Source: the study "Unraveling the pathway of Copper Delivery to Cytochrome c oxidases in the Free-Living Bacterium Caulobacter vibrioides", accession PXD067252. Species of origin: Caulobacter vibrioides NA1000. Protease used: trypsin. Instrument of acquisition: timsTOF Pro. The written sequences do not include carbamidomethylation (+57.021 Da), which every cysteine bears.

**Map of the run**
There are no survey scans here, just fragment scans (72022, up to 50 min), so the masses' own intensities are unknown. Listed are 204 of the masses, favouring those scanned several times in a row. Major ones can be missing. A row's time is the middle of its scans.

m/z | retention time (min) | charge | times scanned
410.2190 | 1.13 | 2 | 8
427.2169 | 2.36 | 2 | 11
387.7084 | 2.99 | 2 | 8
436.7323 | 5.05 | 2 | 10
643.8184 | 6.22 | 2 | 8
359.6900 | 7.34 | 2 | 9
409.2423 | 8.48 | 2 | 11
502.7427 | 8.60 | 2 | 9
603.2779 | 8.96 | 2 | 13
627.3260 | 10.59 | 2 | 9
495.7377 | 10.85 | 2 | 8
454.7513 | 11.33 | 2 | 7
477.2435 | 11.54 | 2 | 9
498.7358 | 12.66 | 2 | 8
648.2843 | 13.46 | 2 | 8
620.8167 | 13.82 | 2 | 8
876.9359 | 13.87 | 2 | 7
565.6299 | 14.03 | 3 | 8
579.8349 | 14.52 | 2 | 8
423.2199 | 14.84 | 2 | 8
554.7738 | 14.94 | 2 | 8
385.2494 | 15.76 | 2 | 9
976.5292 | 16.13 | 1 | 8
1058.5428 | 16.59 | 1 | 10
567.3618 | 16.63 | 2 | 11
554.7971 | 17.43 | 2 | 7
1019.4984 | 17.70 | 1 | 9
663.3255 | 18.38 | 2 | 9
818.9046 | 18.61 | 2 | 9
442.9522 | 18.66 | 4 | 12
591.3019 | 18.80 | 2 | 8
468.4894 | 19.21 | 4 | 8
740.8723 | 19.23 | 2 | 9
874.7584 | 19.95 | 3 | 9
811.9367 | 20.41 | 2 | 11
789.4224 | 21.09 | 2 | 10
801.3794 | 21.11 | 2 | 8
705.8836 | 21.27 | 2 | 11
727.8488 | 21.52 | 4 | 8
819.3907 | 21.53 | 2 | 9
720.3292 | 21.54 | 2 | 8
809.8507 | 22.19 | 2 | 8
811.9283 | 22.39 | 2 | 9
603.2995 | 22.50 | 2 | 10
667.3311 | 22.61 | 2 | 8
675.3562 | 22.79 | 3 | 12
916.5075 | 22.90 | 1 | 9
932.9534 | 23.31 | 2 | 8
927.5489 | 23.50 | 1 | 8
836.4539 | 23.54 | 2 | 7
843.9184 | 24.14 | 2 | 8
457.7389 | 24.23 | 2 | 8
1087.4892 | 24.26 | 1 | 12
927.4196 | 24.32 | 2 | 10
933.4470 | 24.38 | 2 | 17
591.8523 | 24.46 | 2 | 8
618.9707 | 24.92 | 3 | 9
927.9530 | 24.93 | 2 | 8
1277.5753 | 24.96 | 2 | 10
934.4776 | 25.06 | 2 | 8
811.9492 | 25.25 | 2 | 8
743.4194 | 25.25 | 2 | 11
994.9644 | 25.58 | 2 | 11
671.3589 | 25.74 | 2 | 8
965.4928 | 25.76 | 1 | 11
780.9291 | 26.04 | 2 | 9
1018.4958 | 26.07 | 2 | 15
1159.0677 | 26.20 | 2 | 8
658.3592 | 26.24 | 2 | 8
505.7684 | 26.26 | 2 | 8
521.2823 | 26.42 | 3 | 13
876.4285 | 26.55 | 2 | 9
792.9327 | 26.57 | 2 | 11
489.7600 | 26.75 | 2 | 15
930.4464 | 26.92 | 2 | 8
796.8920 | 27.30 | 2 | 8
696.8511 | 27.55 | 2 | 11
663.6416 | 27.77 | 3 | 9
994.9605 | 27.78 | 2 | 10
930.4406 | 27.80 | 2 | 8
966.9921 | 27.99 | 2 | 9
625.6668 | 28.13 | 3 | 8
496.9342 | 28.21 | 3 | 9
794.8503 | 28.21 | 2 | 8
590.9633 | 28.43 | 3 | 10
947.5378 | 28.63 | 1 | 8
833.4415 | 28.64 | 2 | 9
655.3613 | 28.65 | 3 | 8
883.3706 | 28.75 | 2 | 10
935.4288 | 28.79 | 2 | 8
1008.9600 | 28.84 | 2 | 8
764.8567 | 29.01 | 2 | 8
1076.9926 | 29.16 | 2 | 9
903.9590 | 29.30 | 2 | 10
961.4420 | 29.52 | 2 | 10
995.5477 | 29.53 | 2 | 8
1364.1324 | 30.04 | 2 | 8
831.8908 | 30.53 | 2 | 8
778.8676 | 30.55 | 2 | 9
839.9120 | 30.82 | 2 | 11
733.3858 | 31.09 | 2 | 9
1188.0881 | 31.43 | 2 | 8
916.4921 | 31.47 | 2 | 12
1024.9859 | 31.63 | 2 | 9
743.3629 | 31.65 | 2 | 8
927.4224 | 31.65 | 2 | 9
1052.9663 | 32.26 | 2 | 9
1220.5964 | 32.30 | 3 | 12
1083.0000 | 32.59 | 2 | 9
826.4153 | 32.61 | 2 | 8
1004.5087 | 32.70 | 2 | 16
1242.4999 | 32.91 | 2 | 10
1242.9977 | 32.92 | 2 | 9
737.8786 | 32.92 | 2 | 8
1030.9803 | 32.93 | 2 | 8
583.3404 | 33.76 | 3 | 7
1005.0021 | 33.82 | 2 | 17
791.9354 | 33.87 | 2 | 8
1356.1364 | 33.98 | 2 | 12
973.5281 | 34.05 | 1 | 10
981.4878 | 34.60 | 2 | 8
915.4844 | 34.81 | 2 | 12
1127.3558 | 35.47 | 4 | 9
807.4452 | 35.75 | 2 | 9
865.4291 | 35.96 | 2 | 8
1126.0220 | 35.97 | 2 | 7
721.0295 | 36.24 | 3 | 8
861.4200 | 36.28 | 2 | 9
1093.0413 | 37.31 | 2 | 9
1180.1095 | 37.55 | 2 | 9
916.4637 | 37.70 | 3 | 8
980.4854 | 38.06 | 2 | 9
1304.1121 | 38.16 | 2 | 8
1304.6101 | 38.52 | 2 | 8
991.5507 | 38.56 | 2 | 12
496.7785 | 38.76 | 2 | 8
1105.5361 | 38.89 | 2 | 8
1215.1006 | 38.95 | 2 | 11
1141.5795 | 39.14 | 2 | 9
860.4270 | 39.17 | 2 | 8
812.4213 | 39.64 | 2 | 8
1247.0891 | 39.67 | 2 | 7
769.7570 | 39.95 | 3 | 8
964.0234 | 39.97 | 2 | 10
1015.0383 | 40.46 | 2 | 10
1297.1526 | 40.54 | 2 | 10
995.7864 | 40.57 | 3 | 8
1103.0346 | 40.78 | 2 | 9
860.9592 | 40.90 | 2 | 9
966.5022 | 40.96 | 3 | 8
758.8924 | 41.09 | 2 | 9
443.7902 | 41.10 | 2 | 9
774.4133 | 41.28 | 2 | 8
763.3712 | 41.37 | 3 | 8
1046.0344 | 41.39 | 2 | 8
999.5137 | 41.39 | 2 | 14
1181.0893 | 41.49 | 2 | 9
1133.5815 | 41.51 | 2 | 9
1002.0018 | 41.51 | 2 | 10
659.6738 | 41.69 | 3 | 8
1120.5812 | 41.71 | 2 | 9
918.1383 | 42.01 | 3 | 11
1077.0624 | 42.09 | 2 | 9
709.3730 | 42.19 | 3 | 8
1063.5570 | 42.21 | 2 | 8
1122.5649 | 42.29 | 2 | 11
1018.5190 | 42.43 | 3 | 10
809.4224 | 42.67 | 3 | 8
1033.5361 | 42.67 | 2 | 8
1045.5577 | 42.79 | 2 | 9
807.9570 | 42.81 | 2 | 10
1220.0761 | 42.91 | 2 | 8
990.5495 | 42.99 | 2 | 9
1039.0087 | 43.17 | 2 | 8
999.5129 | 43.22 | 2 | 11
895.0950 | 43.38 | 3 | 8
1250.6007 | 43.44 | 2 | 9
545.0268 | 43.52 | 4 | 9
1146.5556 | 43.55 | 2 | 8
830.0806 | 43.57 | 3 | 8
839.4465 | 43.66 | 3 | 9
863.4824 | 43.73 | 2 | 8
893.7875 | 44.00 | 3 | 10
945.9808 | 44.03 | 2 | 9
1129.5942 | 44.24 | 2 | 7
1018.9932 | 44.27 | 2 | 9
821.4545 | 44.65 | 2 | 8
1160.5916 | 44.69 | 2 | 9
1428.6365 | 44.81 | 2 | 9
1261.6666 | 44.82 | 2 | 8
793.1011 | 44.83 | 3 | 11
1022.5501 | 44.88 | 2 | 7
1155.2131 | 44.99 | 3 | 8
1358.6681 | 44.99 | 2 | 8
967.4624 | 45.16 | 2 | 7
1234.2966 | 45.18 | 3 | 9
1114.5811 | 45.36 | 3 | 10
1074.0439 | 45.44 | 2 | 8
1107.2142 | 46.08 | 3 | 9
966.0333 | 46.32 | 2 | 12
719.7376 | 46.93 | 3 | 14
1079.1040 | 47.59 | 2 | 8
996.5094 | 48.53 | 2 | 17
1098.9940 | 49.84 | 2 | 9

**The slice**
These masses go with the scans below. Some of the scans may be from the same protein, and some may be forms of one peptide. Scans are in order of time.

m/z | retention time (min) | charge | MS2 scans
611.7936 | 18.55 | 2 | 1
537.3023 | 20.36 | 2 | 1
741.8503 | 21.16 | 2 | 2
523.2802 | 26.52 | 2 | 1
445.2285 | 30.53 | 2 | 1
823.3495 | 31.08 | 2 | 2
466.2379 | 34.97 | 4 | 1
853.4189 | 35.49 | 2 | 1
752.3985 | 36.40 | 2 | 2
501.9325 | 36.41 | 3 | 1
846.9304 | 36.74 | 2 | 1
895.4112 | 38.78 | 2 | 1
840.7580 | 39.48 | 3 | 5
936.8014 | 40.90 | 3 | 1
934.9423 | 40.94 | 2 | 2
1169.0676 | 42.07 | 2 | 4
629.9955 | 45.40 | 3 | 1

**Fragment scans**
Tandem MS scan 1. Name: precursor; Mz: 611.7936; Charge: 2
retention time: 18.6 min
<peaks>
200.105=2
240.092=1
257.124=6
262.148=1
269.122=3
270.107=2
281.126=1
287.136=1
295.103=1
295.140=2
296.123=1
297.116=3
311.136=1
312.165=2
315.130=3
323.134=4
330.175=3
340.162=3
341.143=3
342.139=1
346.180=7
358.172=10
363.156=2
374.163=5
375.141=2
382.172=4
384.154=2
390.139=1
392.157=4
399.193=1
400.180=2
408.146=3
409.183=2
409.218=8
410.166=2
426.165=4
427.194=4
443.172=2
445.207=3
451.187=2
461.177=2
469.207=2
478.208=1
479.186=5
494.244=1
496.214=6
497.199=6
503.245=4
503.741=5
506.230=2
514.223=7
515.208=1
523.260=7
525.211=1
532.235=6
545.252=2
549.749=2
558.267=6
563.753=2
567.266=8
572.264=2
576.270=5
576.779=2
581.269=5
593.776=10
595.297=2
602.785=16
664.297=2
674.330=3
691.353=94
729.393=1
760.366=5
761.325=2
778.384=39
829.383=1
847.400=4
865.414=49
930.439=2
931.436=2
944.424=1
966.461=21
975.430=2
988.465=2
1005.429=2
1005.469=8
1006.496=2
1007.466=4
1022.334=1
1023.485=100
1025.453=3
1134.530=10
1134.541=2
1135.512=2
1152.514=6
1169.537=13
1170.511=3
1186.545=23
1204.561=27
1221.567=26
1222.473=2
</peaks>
Likeliest peptide: AQGTSSPANFSR
Confidence in the match: 99%
Runners-up: none close
From: TonB-dependent receptor (CCNA_00615, A0A0H3C5V2)
Matched peaks: y2+ = 262.148, y3+ = 409.218, y4+ = 523.260, y6+ = 691.353, y6++ = 346.180, y7+ = 778.384, y8+ = 865.414, y9+ = 966.461, y10+ = 1023.485, y11++ = 576.270, b2+ = 200.105, b3+ = 257.124, b4+ = 358.172, b5+ = 445.207, b6+ = 532.235, y4-NH3+ = 506.230, y6-NH3+ = 674.330, y7-H2O+ = 760.366, y8-H2O+ = 847.400, y10-H2O+ = 1005.469, y10-H2O++ = 503.245, y11-NH3+ = 1134.530, y11-H2O++ = 567.266, b4-H2O+ = 340.162, b4-NH3+ = 341.143, b5-H2O+ = 427.194, b6-H2O+ = 514.223, b6-NH3+ = 515.208, a4+ = 330.175, parent-H2O++ = 602.785, internal QGT-H2O = 269.122, internal QGT = 287.136, internal QGTS = 374.163

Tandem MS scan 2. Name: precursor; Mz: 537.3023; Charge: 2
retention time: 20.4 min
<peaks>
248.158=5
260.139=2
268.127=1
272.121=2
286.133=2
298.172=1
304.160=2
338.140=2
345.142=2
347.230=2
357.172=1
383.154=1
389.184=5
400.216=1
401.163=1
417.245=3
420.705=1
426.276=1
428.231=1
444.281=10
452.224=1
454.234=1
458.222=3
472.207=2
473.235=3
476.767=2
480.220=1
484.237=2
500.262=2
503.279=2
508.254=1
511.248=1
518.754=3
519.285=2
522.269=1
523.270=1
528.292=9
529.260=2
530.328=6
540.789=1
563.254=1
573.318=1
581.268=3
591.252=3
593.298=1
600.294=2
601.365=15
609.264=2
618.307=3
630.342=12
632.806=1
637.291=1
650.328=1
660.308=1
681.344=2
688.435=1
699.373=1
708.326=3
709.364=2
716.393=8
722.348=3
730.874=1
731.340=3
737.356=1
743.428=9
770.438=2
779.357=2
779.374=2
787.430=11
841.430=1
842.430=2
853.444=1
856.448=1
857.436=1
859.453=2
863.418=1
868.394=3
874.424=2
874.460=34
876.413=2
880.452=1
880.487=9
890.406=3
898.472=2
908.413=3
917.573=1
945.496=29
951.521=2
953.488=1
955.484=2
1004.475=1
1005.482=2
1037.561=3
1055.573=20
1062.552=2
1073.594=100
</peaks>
Likeliest peptide: KASADALIER
Confidence in the match: 99%
Runners-up: none close
From: TonB-dependent receptor (CCNA_00615, A0A0H3C5V2)
Matched peaks: y2+ = 304.160, y3+ = 417.245, y4+ = 530.328, y5+ = 601.365, y6+ = 716.393, y7+ = 787.430, y8+ = 874.460, y9+ = 945.496, b5+ = 473.235, b8+ = 770.438, y3-NH3+ = 400.216, y8-H2O+ = 856.448, y8-NH3+ = 857.436, parent-H2O++ = 528.292, parent+ = 1073.594, internal ASAD = 345.142
Probably mixed in: MKEAAEAHLGEPVTK/3 at m/z 537.61, with y2+ = 248.158, y3+ = 347.230, b3+ = 389.184, y4+ = 444.281, y5+ = 573.318, y6+ = 630.342, b7+ = 731.340, y7+ = 743.428, b8+ = 868.394, y8+ = 880.487, y9+ = 951.521

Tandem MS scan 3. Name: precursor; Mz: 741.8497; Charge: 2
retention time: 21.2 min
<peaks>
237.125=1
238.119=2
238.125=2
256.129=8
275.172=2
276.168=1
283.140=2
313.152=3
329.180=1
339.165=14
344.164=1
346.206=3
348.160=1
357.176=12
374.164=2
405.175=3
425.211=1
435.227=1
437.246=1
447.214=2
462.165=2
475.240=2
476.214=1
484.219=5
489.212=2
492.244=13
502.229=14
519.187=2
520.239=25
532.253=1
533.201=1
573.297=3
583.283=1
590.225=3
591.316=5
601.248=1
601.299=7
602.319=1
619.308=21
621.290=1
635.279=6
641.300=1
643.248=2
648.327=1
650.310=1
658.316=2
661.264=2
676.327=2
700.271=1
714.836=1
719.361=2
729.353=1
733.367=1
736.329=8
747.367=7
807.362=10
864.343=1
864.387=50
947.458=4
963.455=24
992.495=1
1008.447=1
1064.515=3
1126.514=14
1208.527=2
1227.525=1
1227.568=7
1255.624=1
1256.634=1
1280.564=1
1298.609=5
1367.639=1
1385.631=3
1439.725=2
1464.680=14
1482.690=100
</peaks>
Likeliest peptide: PSATYVGATCEAAGK
Confidence in the match: 99%
Runners-up: none close
From: TonB-dependent receptor (CCNA_00615, A0A0H3C5V2)
Matched peaks: y3+ = 275.172, y4+ = 346.206, y6+ = 635.279, y7+ = 736.329, y8+ = 807.362, y9+ = 864.387, y10+ = 963.455, y11+ = 1126.514, y12+ = 1227.568, y13+ = 1298.609, y14+ = 1385.631, b3+ = 256.129, b4+ = 357.176, b5+ = 520.239, b6+ = 619.308, b7+ = 676.327, b8+ = 747.367, b10+ = 1008.447, b12+ = 1208.527, y4-NH3+ = 329.180, y13-NH3++ = 641.300, y14-H2O+ = 1367.639, b3-H2O+ = 238.119, b4-H2O+ = 339.165, b5-H2O+ = 502.229, b6-H2O+ = 601.299, b7-H2O+ = 658.316, b8-H2O+ = 729.353, a5+ = 492.244, a6+ = 591.316, parent+ = 1482.690, internal ATYV = 435.227, internal ATCE = 462.165

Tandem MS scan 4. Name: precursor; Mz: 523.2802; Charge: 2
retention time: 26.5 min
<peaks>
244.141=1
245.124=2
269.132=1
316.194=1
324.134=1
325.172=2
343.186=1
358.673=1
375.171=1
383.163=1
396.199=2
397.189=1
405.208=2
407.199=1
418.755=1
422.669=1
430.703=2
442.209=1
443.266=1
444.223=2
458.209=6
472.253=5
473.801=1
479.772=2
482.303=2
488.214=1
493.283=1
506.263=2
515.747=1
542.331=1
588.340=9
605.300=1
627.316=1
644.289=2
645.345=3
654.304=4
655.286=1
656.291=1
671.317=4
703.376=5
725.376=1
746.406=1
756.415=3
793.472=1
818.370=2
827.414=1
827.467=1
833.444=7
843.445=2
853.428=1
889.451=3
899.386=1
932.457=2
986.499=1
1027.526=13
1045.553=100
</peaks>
Likeliest peptide: RWDVNLSR
Confidence in the match: 95%
Runners-up: none close
From: TonB-dependent receptor (CCNA_00615, A0A0H3C5V2)
Matched peaks: y5+ = 588.340, y6+ = 703.376, y7+ = 889.451, b2+ = 343.186, b3+ = 458.209, b5+ = 671.317, y2-H2O+ = 244.141, y2-NH3+ = 245.124, y4-NH3+ = 472.253, b2-H2O+ = 325.172, b5-NH3+ = 654.304, b7-H2O+ = 853.428

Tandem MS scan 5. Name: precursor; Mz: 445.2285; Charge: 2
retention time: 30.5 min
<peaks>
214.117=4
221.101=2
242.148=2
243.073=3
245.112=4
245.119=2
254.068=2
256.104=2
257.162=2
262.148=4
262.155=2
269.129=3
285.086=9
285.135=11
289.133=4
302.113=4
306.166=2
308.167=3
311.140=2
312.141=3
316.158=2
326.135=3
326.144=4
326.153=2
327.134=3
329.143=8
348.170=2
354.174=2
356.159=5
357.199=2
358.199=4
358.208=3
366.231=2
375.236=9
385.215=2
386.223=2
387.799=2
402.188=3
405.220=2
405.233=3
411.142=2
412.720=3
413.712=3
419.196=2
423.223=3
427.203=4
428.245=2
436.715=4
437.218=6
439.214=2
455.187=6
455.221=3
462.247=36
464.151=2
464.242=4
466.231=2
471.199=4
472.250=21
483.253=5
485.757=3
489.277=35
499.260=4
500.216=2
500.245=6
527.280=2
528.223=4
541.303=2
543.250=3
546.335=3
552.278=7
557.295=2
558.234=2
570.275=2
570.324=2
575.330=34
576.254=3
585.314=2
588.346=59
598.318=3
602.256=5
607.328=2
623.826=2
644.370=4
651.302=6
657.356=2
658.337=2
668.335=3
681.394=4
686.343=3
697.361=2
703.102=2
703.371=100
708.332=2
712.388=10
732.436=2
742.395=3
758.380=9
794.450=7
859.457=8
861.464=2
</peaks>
Against scan 4, the neutral mass is about 156.10 Da lighter. Recurring here: that scan's y5+ and y6+. Shifted by that mass: that scan's b3+ to 302.113 (b2+ here).
Likeliest peptide: WDVNLSR
Confidence in the match: 99%
Runners-up: none close
From: TonB-dependent receptor (CCNA_00615, A0A0H3C5V2)
Matched peaks: y2+ = 262.148, y3+ = 375.236, y4+ = 489.277, y5+ = 588.346, y6+ = 703.371, b2+ = 302.113, y3-NH3+ = 358.208, y4-NH3+ = 472.250, y6-NH3+ = 686.343, parent-NH3++ = 436.715, internal DVN = 329.143

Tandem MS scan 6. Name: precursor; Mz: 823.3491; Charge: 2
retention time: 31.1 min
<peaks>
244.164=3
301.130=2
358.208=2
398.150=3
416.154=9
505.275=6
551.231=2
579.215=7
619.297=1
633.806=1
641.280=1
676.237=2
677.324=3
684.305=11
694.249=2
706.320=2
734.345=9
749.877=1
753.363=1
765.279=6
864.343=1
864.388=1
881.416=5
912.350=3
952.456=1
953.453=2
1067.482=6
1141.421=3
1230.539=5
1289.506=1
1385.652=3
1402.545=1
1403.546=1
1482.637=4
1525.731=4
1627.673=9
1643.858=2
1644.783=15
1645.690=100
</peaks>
Likeliest peptide: YDHYDAFGGDFNPK
Confidence in the match: 99%
Runners-up: none close
From: TonB-dependent receptor (CCNA_00615, A0A0H3C5V2)
Matched peaks: y2+ = 244.164, y3+ = 358.208, y4+ = 505.275, y6+ = 677.324, y7+ = 734.345, y8+ = 881.416, y9+ = 952.456, y10+ = 1067.482, y11+ = 1230.539, y12++ = 684.305, y13+ = 1482.637, b3+ = 416.154, b4+ = 579.215, b5+ = 694.249, b6+ = 765.279, b7+ = 912.350, b10+ = 1141.421, b12+ = 1402.545, y8-NH3+ = 864.388, b3-H2O+ = 398.150, b5-H2O+ = 676.237, parent+ = 1645.690, b12+ isotope = 1403.546

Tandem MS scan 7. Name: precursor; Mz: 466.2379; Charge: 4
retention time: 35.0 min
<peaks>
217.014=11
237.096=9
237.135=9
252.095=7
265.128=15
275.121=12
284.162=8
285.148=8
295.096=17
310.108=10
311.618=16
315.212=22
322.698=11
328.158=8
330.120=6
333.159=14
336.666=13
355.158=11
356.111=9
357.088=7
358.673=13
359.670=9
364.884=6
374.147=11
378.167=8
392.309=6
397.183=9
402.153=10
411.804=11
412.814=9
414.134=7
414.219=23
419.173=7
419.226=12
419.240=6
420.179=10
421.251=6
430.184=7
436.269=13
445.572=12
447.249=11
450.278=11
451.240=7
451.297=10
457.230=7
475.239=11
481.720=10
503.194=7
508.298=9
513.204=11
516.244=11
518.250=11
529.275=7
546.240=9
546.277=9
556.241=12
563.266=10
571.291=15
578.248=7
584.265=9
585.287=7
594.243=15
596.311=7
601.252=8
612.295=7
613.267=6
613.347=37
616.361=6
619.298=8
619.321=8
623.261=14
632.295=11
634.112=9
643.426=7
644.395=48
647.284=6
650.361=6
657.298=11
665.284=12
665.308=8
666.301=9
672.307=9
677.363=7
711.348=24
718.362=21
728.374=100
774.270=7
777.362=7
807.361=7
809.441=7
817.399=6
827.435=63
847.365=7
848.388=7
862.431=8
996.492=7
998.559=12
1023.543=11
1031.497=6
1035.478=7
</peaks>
Likeliest peptide: AFGDHHVTAVVDYFKR
Confidence in the match: 90%
Runners-up: none close
From: TonB-dependent receptor (CCNA_00615, A0A0H3C5V2)
Matched peaks: y3+ = 450.278, y4+ = 613.347, y5+ = 728.374, y6+ = 827.435, y6++ = 414.219, y11+++ = 445.572, b6+ = 665.284, b10+ = 1035.478, b10++ = 518.250, b15+++ = 563.266, y4-NH3+ = 596.311, y5-NH3+ = 711.348, y6-H2O+ = 809.441, b8-H2O+ = 847.365, internal HHVT = 475.239

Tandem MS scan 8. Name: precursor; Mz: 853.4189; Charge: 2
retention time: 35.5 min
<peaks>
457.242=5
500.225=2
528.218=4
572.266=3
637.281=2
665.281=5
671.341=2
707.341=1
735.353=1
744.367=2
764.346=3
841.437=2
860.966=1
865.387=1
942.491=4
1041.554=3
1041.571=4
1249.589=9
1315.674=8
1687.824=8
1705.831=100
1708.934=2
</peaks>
Relative to scan 7, this peptide measures about 156.10 Da lighter. Recurring here: that scan's b6+. Shifted by that mass: that scan's y4+ to 457.242 (y3+ here), y5+ to 572.266 (y4+ here), y6+ to 671.341 (y5+ here).
Likeliest peptide: AFGDHHVTAVVDYFK
Confidence in the match: 99%
Runners-up: none close
From: TonB-dependent receptor (CCNA_00615, A0A0H3C5V2)
Matched peaks: y3+ = 457.242, y4+ = 572.266, y5+ = 671.341, y7+ = 841.437, y8+ = 942.491, y9+ = 1041.554, y11+ = 1315.674, y13++ = 744.367, b5+ = 528.218, b6+ = 665.281, b7+ = 764.346, b8+ = 865.387, b12+ = 1249.589, y12-NH3++ = 707.341, y13-H2O++ = 735.353, a5+ = 500.225, a6+ = 637.281, parent+ = 1705.831

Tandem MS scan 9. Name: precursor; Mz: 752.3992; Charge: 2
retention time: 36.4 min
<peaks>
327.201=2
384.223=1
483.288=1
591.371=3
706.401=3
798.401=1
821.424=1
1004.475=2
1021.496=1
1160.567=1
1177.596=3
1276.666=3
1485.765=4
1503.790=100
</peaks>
Likeliest peptide: NLVGVAEDDFIRR
Confidence in the match: 99%
Runners-up: none close
From: TonB-dependent receptor (CCNA_00615, A0A0H3C5V2)
Matched peaks: y4+ = 591.371, y5+ = 706.401, y6+ = 821.424, y8+ = 1021.496, y10+ = 1177.596, y11+ = 1276.666, b3+ = 327.201, b4+ = 384.223, b5+ = 483.288, b8+ = 798.401, y8-NH3+ = 1004.475, y10-NH3+ = 1160.567, parent+ = 1503.790

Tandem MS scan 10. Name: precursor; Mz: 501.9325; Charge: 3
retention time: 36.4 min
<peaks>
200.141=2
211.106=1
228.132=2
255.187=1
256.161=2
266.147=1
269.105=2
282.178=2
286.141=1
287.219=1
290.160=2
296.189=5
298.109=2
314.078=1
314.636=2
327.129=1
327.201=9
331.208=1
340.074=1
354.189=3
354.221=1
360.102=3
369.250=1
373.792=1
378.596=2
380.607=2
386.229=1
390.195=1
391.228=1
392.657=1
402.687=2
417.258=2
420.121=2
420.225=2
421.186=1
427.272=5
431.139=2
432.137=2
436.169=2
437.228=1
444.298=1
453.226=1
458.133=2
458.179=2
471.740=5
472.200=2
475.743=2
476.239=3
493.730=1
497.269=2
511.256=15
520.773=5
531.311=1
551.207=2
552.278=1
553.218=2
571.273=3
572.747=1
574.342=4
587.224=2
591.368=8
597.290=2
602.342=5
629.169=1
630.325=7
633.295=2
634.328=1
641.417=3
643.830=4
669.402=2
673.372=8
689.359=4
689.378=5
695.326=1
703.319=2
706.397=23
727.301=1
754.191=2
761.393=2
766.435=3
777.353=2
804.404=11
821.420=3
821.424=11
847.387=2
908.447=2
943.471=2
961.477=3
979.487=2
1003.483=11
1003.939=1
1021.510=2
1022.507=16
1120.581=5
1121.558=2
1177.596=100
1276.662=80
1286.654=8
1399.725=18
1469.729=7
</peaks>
The same neutral mass as scan 9, at another charge and at about the same time. The peaks in common include scan 9's b3+, y4+, y5+, y6+, y8+, y10+ and y11+.
Likeliest peptide: NLVGVAEDDFIRR
Confidence in the match: 99%
Runners-up: none close
From: TonB-dependent receptor (CCNA_00615, A0A0H3C5V2)
Matched peaks: y3+ = 444.298, y4+ = 591.368, y4++ = 296.189, y5+ = 706.397, y6+ = 821.424, y7++ = 475.743, y8+ = 1021.510, y8++ = 511.256, y9+ = 1120.581, y10+ = 1177.596, y11+ = 1276.662, b2+ = 228.132, b3+ = 327.201, y3-NH3+ = 427.272, y4-NH3+ = 574.342, y5-NH3+ = 689.378, y6-NH3+ = 804.404, y8-H2O+ = 1003.483, y9-NH3++ = 552.278, y11-NH3++ = 630.325, b2-NH3+ = 211.106, a2+ = 200.141, internal EDD = 360.102, internal LVGV = 369.250, internal FIR = 417.258, internal AEDD = 431.139

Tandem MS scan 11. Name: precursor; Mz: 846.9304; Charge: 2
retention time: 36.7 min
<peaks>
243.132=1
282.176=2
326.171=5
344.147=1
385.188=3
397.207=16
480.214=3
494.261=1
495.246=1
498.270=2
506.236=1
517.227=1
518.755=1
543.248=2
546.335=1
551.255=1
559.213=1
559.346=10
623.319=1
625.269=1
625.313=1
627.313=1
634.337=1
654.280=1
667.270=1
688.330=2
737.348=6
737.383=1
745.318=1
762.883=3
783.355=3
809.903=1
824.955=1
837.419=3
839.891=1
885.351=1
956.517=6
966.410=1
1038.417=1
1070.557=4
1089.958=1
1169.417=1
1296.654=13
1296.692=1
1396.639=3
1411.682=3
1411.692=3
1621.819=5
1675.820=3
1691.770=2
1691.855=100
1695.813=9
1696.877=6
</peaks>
Likeliest peptide: APIDPENPNWPTTLK
Confidence in the match: 99%
Runners-up: none close
From: TonB-dependent receptor (CCNA_00615, A0A0H3C5V2)
Matched peaks: y5+ = 559.346, y8+ = 956.517, y9+ = 1070.557, y11+ = 1296.654, y12+ = 1411.682, y13++ = 762.883, y14+ = 1621.819, b3+ = 282.176, b4+ = 397.207, b5+ = 494.261, b7+ = 737.348, internal PID = 326.171, internal WPT = 385.188

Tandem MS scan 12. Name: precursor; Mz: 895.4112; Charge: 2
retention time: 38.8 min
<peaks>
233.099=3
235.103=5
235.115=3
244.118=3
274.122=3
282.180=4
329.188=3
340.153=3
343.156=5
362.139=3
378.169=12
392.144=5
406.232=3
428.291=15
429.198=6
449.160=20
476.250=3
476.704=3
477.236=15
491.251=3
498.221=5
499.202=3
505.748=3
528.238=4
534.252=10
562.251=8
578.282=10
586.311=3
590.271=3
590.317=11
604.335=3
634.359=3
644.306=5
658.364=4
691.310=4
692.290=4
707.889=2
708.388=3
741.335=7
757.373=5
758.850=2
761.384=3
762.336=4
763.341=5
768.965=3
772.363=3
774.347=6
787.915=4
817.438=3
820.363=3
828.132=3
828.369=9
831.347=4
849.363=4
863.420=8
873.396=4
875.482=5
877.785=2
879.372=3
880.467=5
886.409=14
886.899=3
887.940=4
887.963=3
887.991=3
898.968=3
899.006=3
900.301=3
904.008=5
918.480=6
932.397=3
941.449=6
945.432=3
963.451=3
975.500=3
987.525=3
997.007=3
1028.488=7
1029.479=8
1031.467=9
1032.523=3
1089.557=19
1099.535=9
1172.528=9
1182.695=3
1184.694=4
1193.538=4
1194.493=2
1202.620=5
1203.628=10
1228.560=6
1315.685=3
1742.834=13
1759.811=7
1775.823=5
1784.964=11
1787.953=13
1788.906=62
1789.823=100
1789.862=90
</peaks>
Likeliest peptide: DFEGLEASLSYGDSTAK
Confidence in the match: 99%
Runners-up: none close
From: TonB-dependent receptor (CCNA_00615, A0A0H3C5V2)
Matched peaks: y4+ = 406.232, y6+ = 578.282, y7+ = 741.335, y8+ = 828.369, y9+ = 941.449, y10+ = 1028.488, y11+ = 1099.535, y12+ = 1228.560, b3+ = 392.144, b4+ = 449.160, b5+ = 562.251, b7+ = 762.336, b8+ = 849.363, y10-H2O++ = 505.748, b8-H2O+ = 831.347, b10-H2O+ = 1031.467, a2+ = 235.103, a5+ = 534.252, parent-H2O++ = 886.409, parent-NH3++ = 886.899

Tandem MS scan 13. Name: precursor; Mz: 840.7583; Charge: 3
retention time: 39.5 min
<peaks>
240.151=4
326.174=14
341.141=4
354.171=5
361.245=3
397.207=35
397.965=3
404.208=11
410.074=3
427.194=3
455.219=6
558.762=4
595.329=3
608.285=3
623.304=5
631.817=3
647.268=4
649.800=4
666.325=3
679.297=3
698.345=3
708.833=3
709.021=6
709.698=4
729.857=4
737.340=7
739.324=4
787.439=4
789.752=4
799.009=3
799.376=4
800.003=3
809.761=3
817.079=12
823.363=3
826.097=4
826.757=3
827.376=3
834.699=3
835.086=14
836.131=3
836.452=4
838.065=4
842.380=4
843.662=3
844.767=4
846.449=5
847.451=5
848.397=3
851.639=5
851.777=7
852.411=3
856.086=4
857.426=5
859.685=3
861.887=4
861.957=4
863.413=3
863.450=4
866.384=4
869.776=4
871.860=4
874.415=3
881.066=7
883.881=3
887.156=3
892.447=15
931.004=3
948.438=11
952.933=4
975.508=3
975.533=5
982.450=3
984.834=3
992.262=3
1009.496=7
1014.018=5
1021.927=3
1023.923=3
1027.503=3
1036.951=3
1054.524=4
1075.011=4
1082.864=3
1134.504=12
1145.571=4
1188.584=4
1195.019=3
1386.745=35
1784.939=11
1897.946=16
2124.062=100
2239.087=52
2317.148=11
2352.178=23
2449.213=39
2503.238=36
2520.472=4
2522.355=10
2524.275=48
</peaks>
Relative to scan 11, this peptide measures about 827.41 Da heavier. Shared peaks include scan 11's b4+ and b7+. Shifted by that mass: that scan's y5+ to 1386.745 (y13+ here), y9+ to 1897.946 (y17+ here), y11+ to 2124.062 (y19+ here), y12+ to 2239.087 (y20+ here), y14+ to 2449.213 (y22+ here).
Likeliest peptide: APIDPENPNWPTTLKDDLVAEGK
Confidence in the match: 99%
Runners-up: none close
From: TonB-dependent receptor (CCNA_00615, A0A0H3C5V2)
Matched peaks: y4+ = 404.208, y13+ = 1386.745, y17+ = 1897.946, y18++ = 1014.018, y19+ = 2124.062, y20+ = 2239.087, y21+ = 2352.178, y22+ = 2449.213, y22+++ = 817.079, b4+ = 397.207, b6+ = 623.304, b7+ = 737.340, b9+ = 948.438, b10+ = 1134.504, b18++ = 1009.496, b21+ = 2317.148, parent-NH3+++ = 835.086

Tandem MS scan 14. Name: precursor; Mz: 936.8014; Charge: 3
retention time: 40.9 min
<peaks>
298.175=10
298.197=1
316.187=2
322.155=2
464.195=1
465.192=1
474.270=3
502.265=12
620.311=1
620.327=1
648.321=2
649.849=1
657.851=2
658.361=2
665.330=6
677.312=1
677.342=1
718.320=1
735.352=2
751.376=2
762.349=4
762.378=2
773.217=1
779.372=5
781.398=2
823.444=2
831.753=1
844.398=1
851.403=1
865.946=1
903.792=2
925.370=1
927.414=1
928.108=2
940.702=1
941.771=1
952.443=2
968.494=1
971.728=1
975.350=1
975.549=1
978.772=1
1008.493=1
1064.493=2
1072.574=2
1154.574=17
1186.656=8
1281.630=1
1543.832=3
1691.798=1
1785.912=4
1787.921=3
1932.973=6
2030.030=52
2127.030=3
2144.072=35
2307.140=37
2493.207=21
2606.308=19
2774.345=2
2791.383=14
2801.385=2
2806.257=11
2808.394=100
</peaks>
Likeliest peptide: TTLWYNPFGGQTQQPGGLTDRLETK
Confidence in the match: 90%
Runners-up: none close
From: TonB-dependent receptor (CCNA_00615, A0A0H3C5V2)
Matched peaks: y8+ = 975.549, y11+ = 1186.656, y12++ = 657.851, y17+ = 1785.912, y18+ = 1932.973, y19+ = 2030.030, y20+ = 2144.072, y21+ = 2307.140, y22+ = 2493.207, y23+ = 2606.308, b3+ = 316.187, b4+ = 502.265, b5+ = 665.330, b6+ = 779.372, y10-NH3+ = 1072.574, y20-NH3+ = 2127.030, b3-H2O+ = 298.175, b6-NH3+ = 762.349, a4+ = 474.270, a6+ = 751.376, parent+ = 2808.394, internal WYN = 464.195

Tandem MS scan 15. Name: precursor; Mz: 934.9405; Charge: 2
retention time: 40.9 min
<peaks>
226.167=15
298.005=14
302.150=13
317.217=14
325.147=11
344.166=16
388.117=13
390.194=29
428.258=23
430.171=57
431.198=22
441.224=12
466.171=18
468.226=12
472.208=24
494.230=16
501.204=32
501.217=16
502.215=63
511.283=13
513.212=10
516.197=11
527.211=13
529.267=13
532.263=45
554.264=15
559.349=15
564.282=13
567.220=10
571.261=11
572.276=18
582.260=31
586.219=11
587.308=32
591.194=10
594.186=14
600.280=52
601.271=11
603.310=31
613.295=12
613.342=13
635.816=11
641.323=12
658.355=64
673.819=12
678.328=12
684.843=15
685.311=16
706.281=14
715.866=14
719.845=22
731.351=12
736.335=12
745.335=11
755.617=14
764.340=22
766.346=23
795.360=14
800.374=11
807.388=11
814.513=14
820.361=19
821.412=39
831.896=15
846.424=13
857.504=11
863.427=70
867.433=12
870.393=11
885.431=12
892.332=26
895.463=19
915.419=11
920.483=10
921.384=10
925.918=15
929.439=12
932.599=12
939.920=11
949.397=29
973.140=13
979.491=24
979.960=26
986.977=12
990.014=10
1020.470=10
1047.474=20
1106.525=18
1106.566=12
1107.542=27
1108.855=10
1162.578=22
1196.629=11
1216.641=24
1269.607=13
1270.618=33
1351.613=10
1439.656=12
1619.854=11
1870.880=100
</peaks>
Likeliest peptide: DQWAVYGEVYAPLSDR
Confidence in the match: 99%
Runners-up: none close
From: TonB-dependent receptor (CCNA_00615, A0A0H3C5V2)
Matched peaks: y5+ = 587.308, y6+ = 658.355, y7+ = 821.412, y8+ = 920.483, y10+ = 1106.566, y11+ = 1269.607, y12++ = 684.843, b3+ = 430.171, b4+ = 501.204, b5+ = 600.280, b7+ = 820.361, b8+ = 949.397, y6-NH3+ = 641.323, b5-H2O+ = 582.260, b6-H2O+ = 745.335

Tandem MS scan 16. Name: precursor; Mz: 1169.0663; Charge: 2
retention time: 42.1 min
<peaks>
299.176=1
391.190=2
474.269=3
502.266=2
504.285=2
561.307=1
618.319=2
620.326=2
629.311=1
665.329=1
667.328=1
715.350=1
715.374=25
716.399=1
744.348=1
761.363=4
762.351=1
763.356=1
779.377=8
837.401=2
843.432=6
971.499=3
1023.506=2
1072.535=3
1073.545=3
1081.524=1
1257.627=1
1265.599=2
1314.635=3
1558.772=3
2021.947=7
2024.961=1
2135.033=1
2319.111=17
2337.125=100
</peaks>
Compared with scan 14, the neutral mass is about 471.26 Da lighter. The peaks in common include that scan's b4+, b5+ and b6+. Shifted by that mass: scan 14's y8+ to 504.285 (y4+ here), y11+ to 715.374 (y7+ here), y17+ to 1314.635 (y13+ here), y19+ to 1558.772 (y15+ here), y22+ to 2021.947 (y18+ here).
Likeliest peptide: TTLWYNPFGGQTQQPGGLTDR
Confidence in the match: 99%
Runners-up: none close
From: TonB-dependent receptor (CCNA_00615, A0A0H3C5V2)
Matched peaks: y3+ = 391.190, y4+ = 504.285, y5+ = 561.307, y6+ = 618.319, y7+ = 715.374, y8+ = 843.432, y9+ = 971.499, y10+ = 1072.535, y12+ = 1257.627, y12++ = 629.311, y13+ = 1314.635, y15+ = 1558.772, y18+ = 2021.947, y19+ = 2135.033, b4+ = 502.266, b5+ = 665.329, b6+ = 779.377, b8+ = 1023.506, b11+ = 1265.599, b6-H2O+ = 761.363, b6-NH3+ = 762.351, a4+ = 474.269, parent+ = 2337.125, y10+ isotope = 1073.545

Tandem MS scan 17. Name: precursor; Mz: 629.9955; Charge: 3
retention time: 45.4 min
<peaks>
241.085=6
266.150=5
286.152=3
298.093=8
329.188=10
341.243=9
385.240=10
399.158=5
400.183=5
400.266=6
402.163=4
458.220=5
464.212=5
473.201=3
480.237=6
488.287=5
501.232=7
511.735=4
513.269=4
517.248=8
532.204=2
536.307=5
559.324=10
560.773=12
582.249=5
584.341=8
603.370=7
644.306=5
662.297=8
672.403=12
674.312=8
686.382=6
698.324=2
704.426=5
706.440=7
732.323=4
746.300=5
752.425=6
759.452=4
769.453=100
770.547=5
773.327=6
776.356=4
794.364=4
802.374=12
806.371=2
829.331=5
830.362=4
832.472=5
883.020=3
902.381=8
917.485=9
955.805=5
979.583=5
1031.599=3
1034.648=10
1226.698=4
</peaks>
Likeliest peptide: GQESFIDASAIPLAALER
Confidence in the match: 90%
Runners-up: none close
From: TonB-dependent receptor (CCNA_00615, A0A0H3C5V2)
Matched peaks: y4+ = 488.287, y5+ = 559.324, y6+ = 672.403, y7+ = 769.453, y12+ = 1226.698, b4+ = 402.163, y2-H2O+ = 286.152, y7-NH3+ = 752.425, b5-NH3+ = 532.204, b6-H2O+ = 644.306, b8-H2O+ = 830.362

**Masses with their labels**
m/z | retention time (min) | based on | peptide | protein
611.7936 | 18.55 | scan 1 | AQGTSSPANFSR | TonB-dependent receptor (A0A0H3C5V2)
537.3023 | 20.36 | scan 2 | KASADALIER | TonB-dependent receptor (A0A0H3C5V2)
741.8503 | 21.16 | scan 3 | PSATYVGATCEAAGK | TonB-dependent receptor (A0A0H3C5V2)
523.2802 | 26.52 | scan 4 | RWDVNLSR | TonB-dependent receptor (A0A0H3C5V2)
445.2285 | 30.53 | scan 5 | WDVNLSR | TonB-dependent receptor (A0A0H3C5V2)
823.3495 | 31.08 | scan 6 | YDHYDAFGGDFNPK | TonB-dependent receptor (A0A0H3C5V2)
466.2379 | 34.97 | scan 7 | AFGDHHVTAVVDYFKR | TonB-dependent receptor (A0A0H3C5V2)
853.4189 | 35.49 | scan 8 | AFGDHHVTAVVDYFK | TonB-dependent receptor (A0A0H3C5V2)
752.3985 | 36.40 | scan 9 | NLVGVAEDDFIRR | TonB-dependent receptor (A0A0H3C5V2)
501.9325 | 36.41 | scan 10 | NLVGVAEDDFIRR | TonB-dependent receptor (A0A0H3C5V2)
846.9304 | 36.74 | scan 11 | APIDPENPNWPTTLK | TonB-dependent receptor (A0A0H3C5V2)
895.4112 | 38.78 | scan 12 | DFEGLEASLSYGDSTAK | TonB-dependent receptor (A0A0H3C5V2)
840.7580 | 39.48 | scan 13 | APIDPENPNWPTTLKDDLVAEGK | TonB-dependent receptor (A0A0H3C5V2)
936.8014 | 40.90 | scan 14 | TTLWYNPFGGQTQQPGGLTDRLETK | TonB-dependent receptor (A0A0H3C5V2)
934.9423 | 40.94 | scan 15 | DQWAVYGEVYAPLSDR | TonB-dependent receptor (A0A0H3C5V2)
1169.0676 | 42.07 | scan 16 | TTLWYNPFGGQTQQPGGLTDR | TonB-dependent receptor (A0A0H3C5V2)
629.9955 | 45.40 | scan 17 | GQESFIDASAIPLAALER | TonB-dependent receptor (A0A0H3C5V2)

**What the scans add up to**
- Scans 1, 2, 3, 4, 5, 6, 7, 8, 9, 10, 11, 12, 13, 14, 15, 16 and 17: 16 peptides of TonB-dependent receptor (CCNA_00615, A0A0H3C5V2). These scans cover residues 179-196, 224-240, 255-270, 373-407, 496-543, 615-630, 639-652, 755-767 and 844-853 of its 972 residues.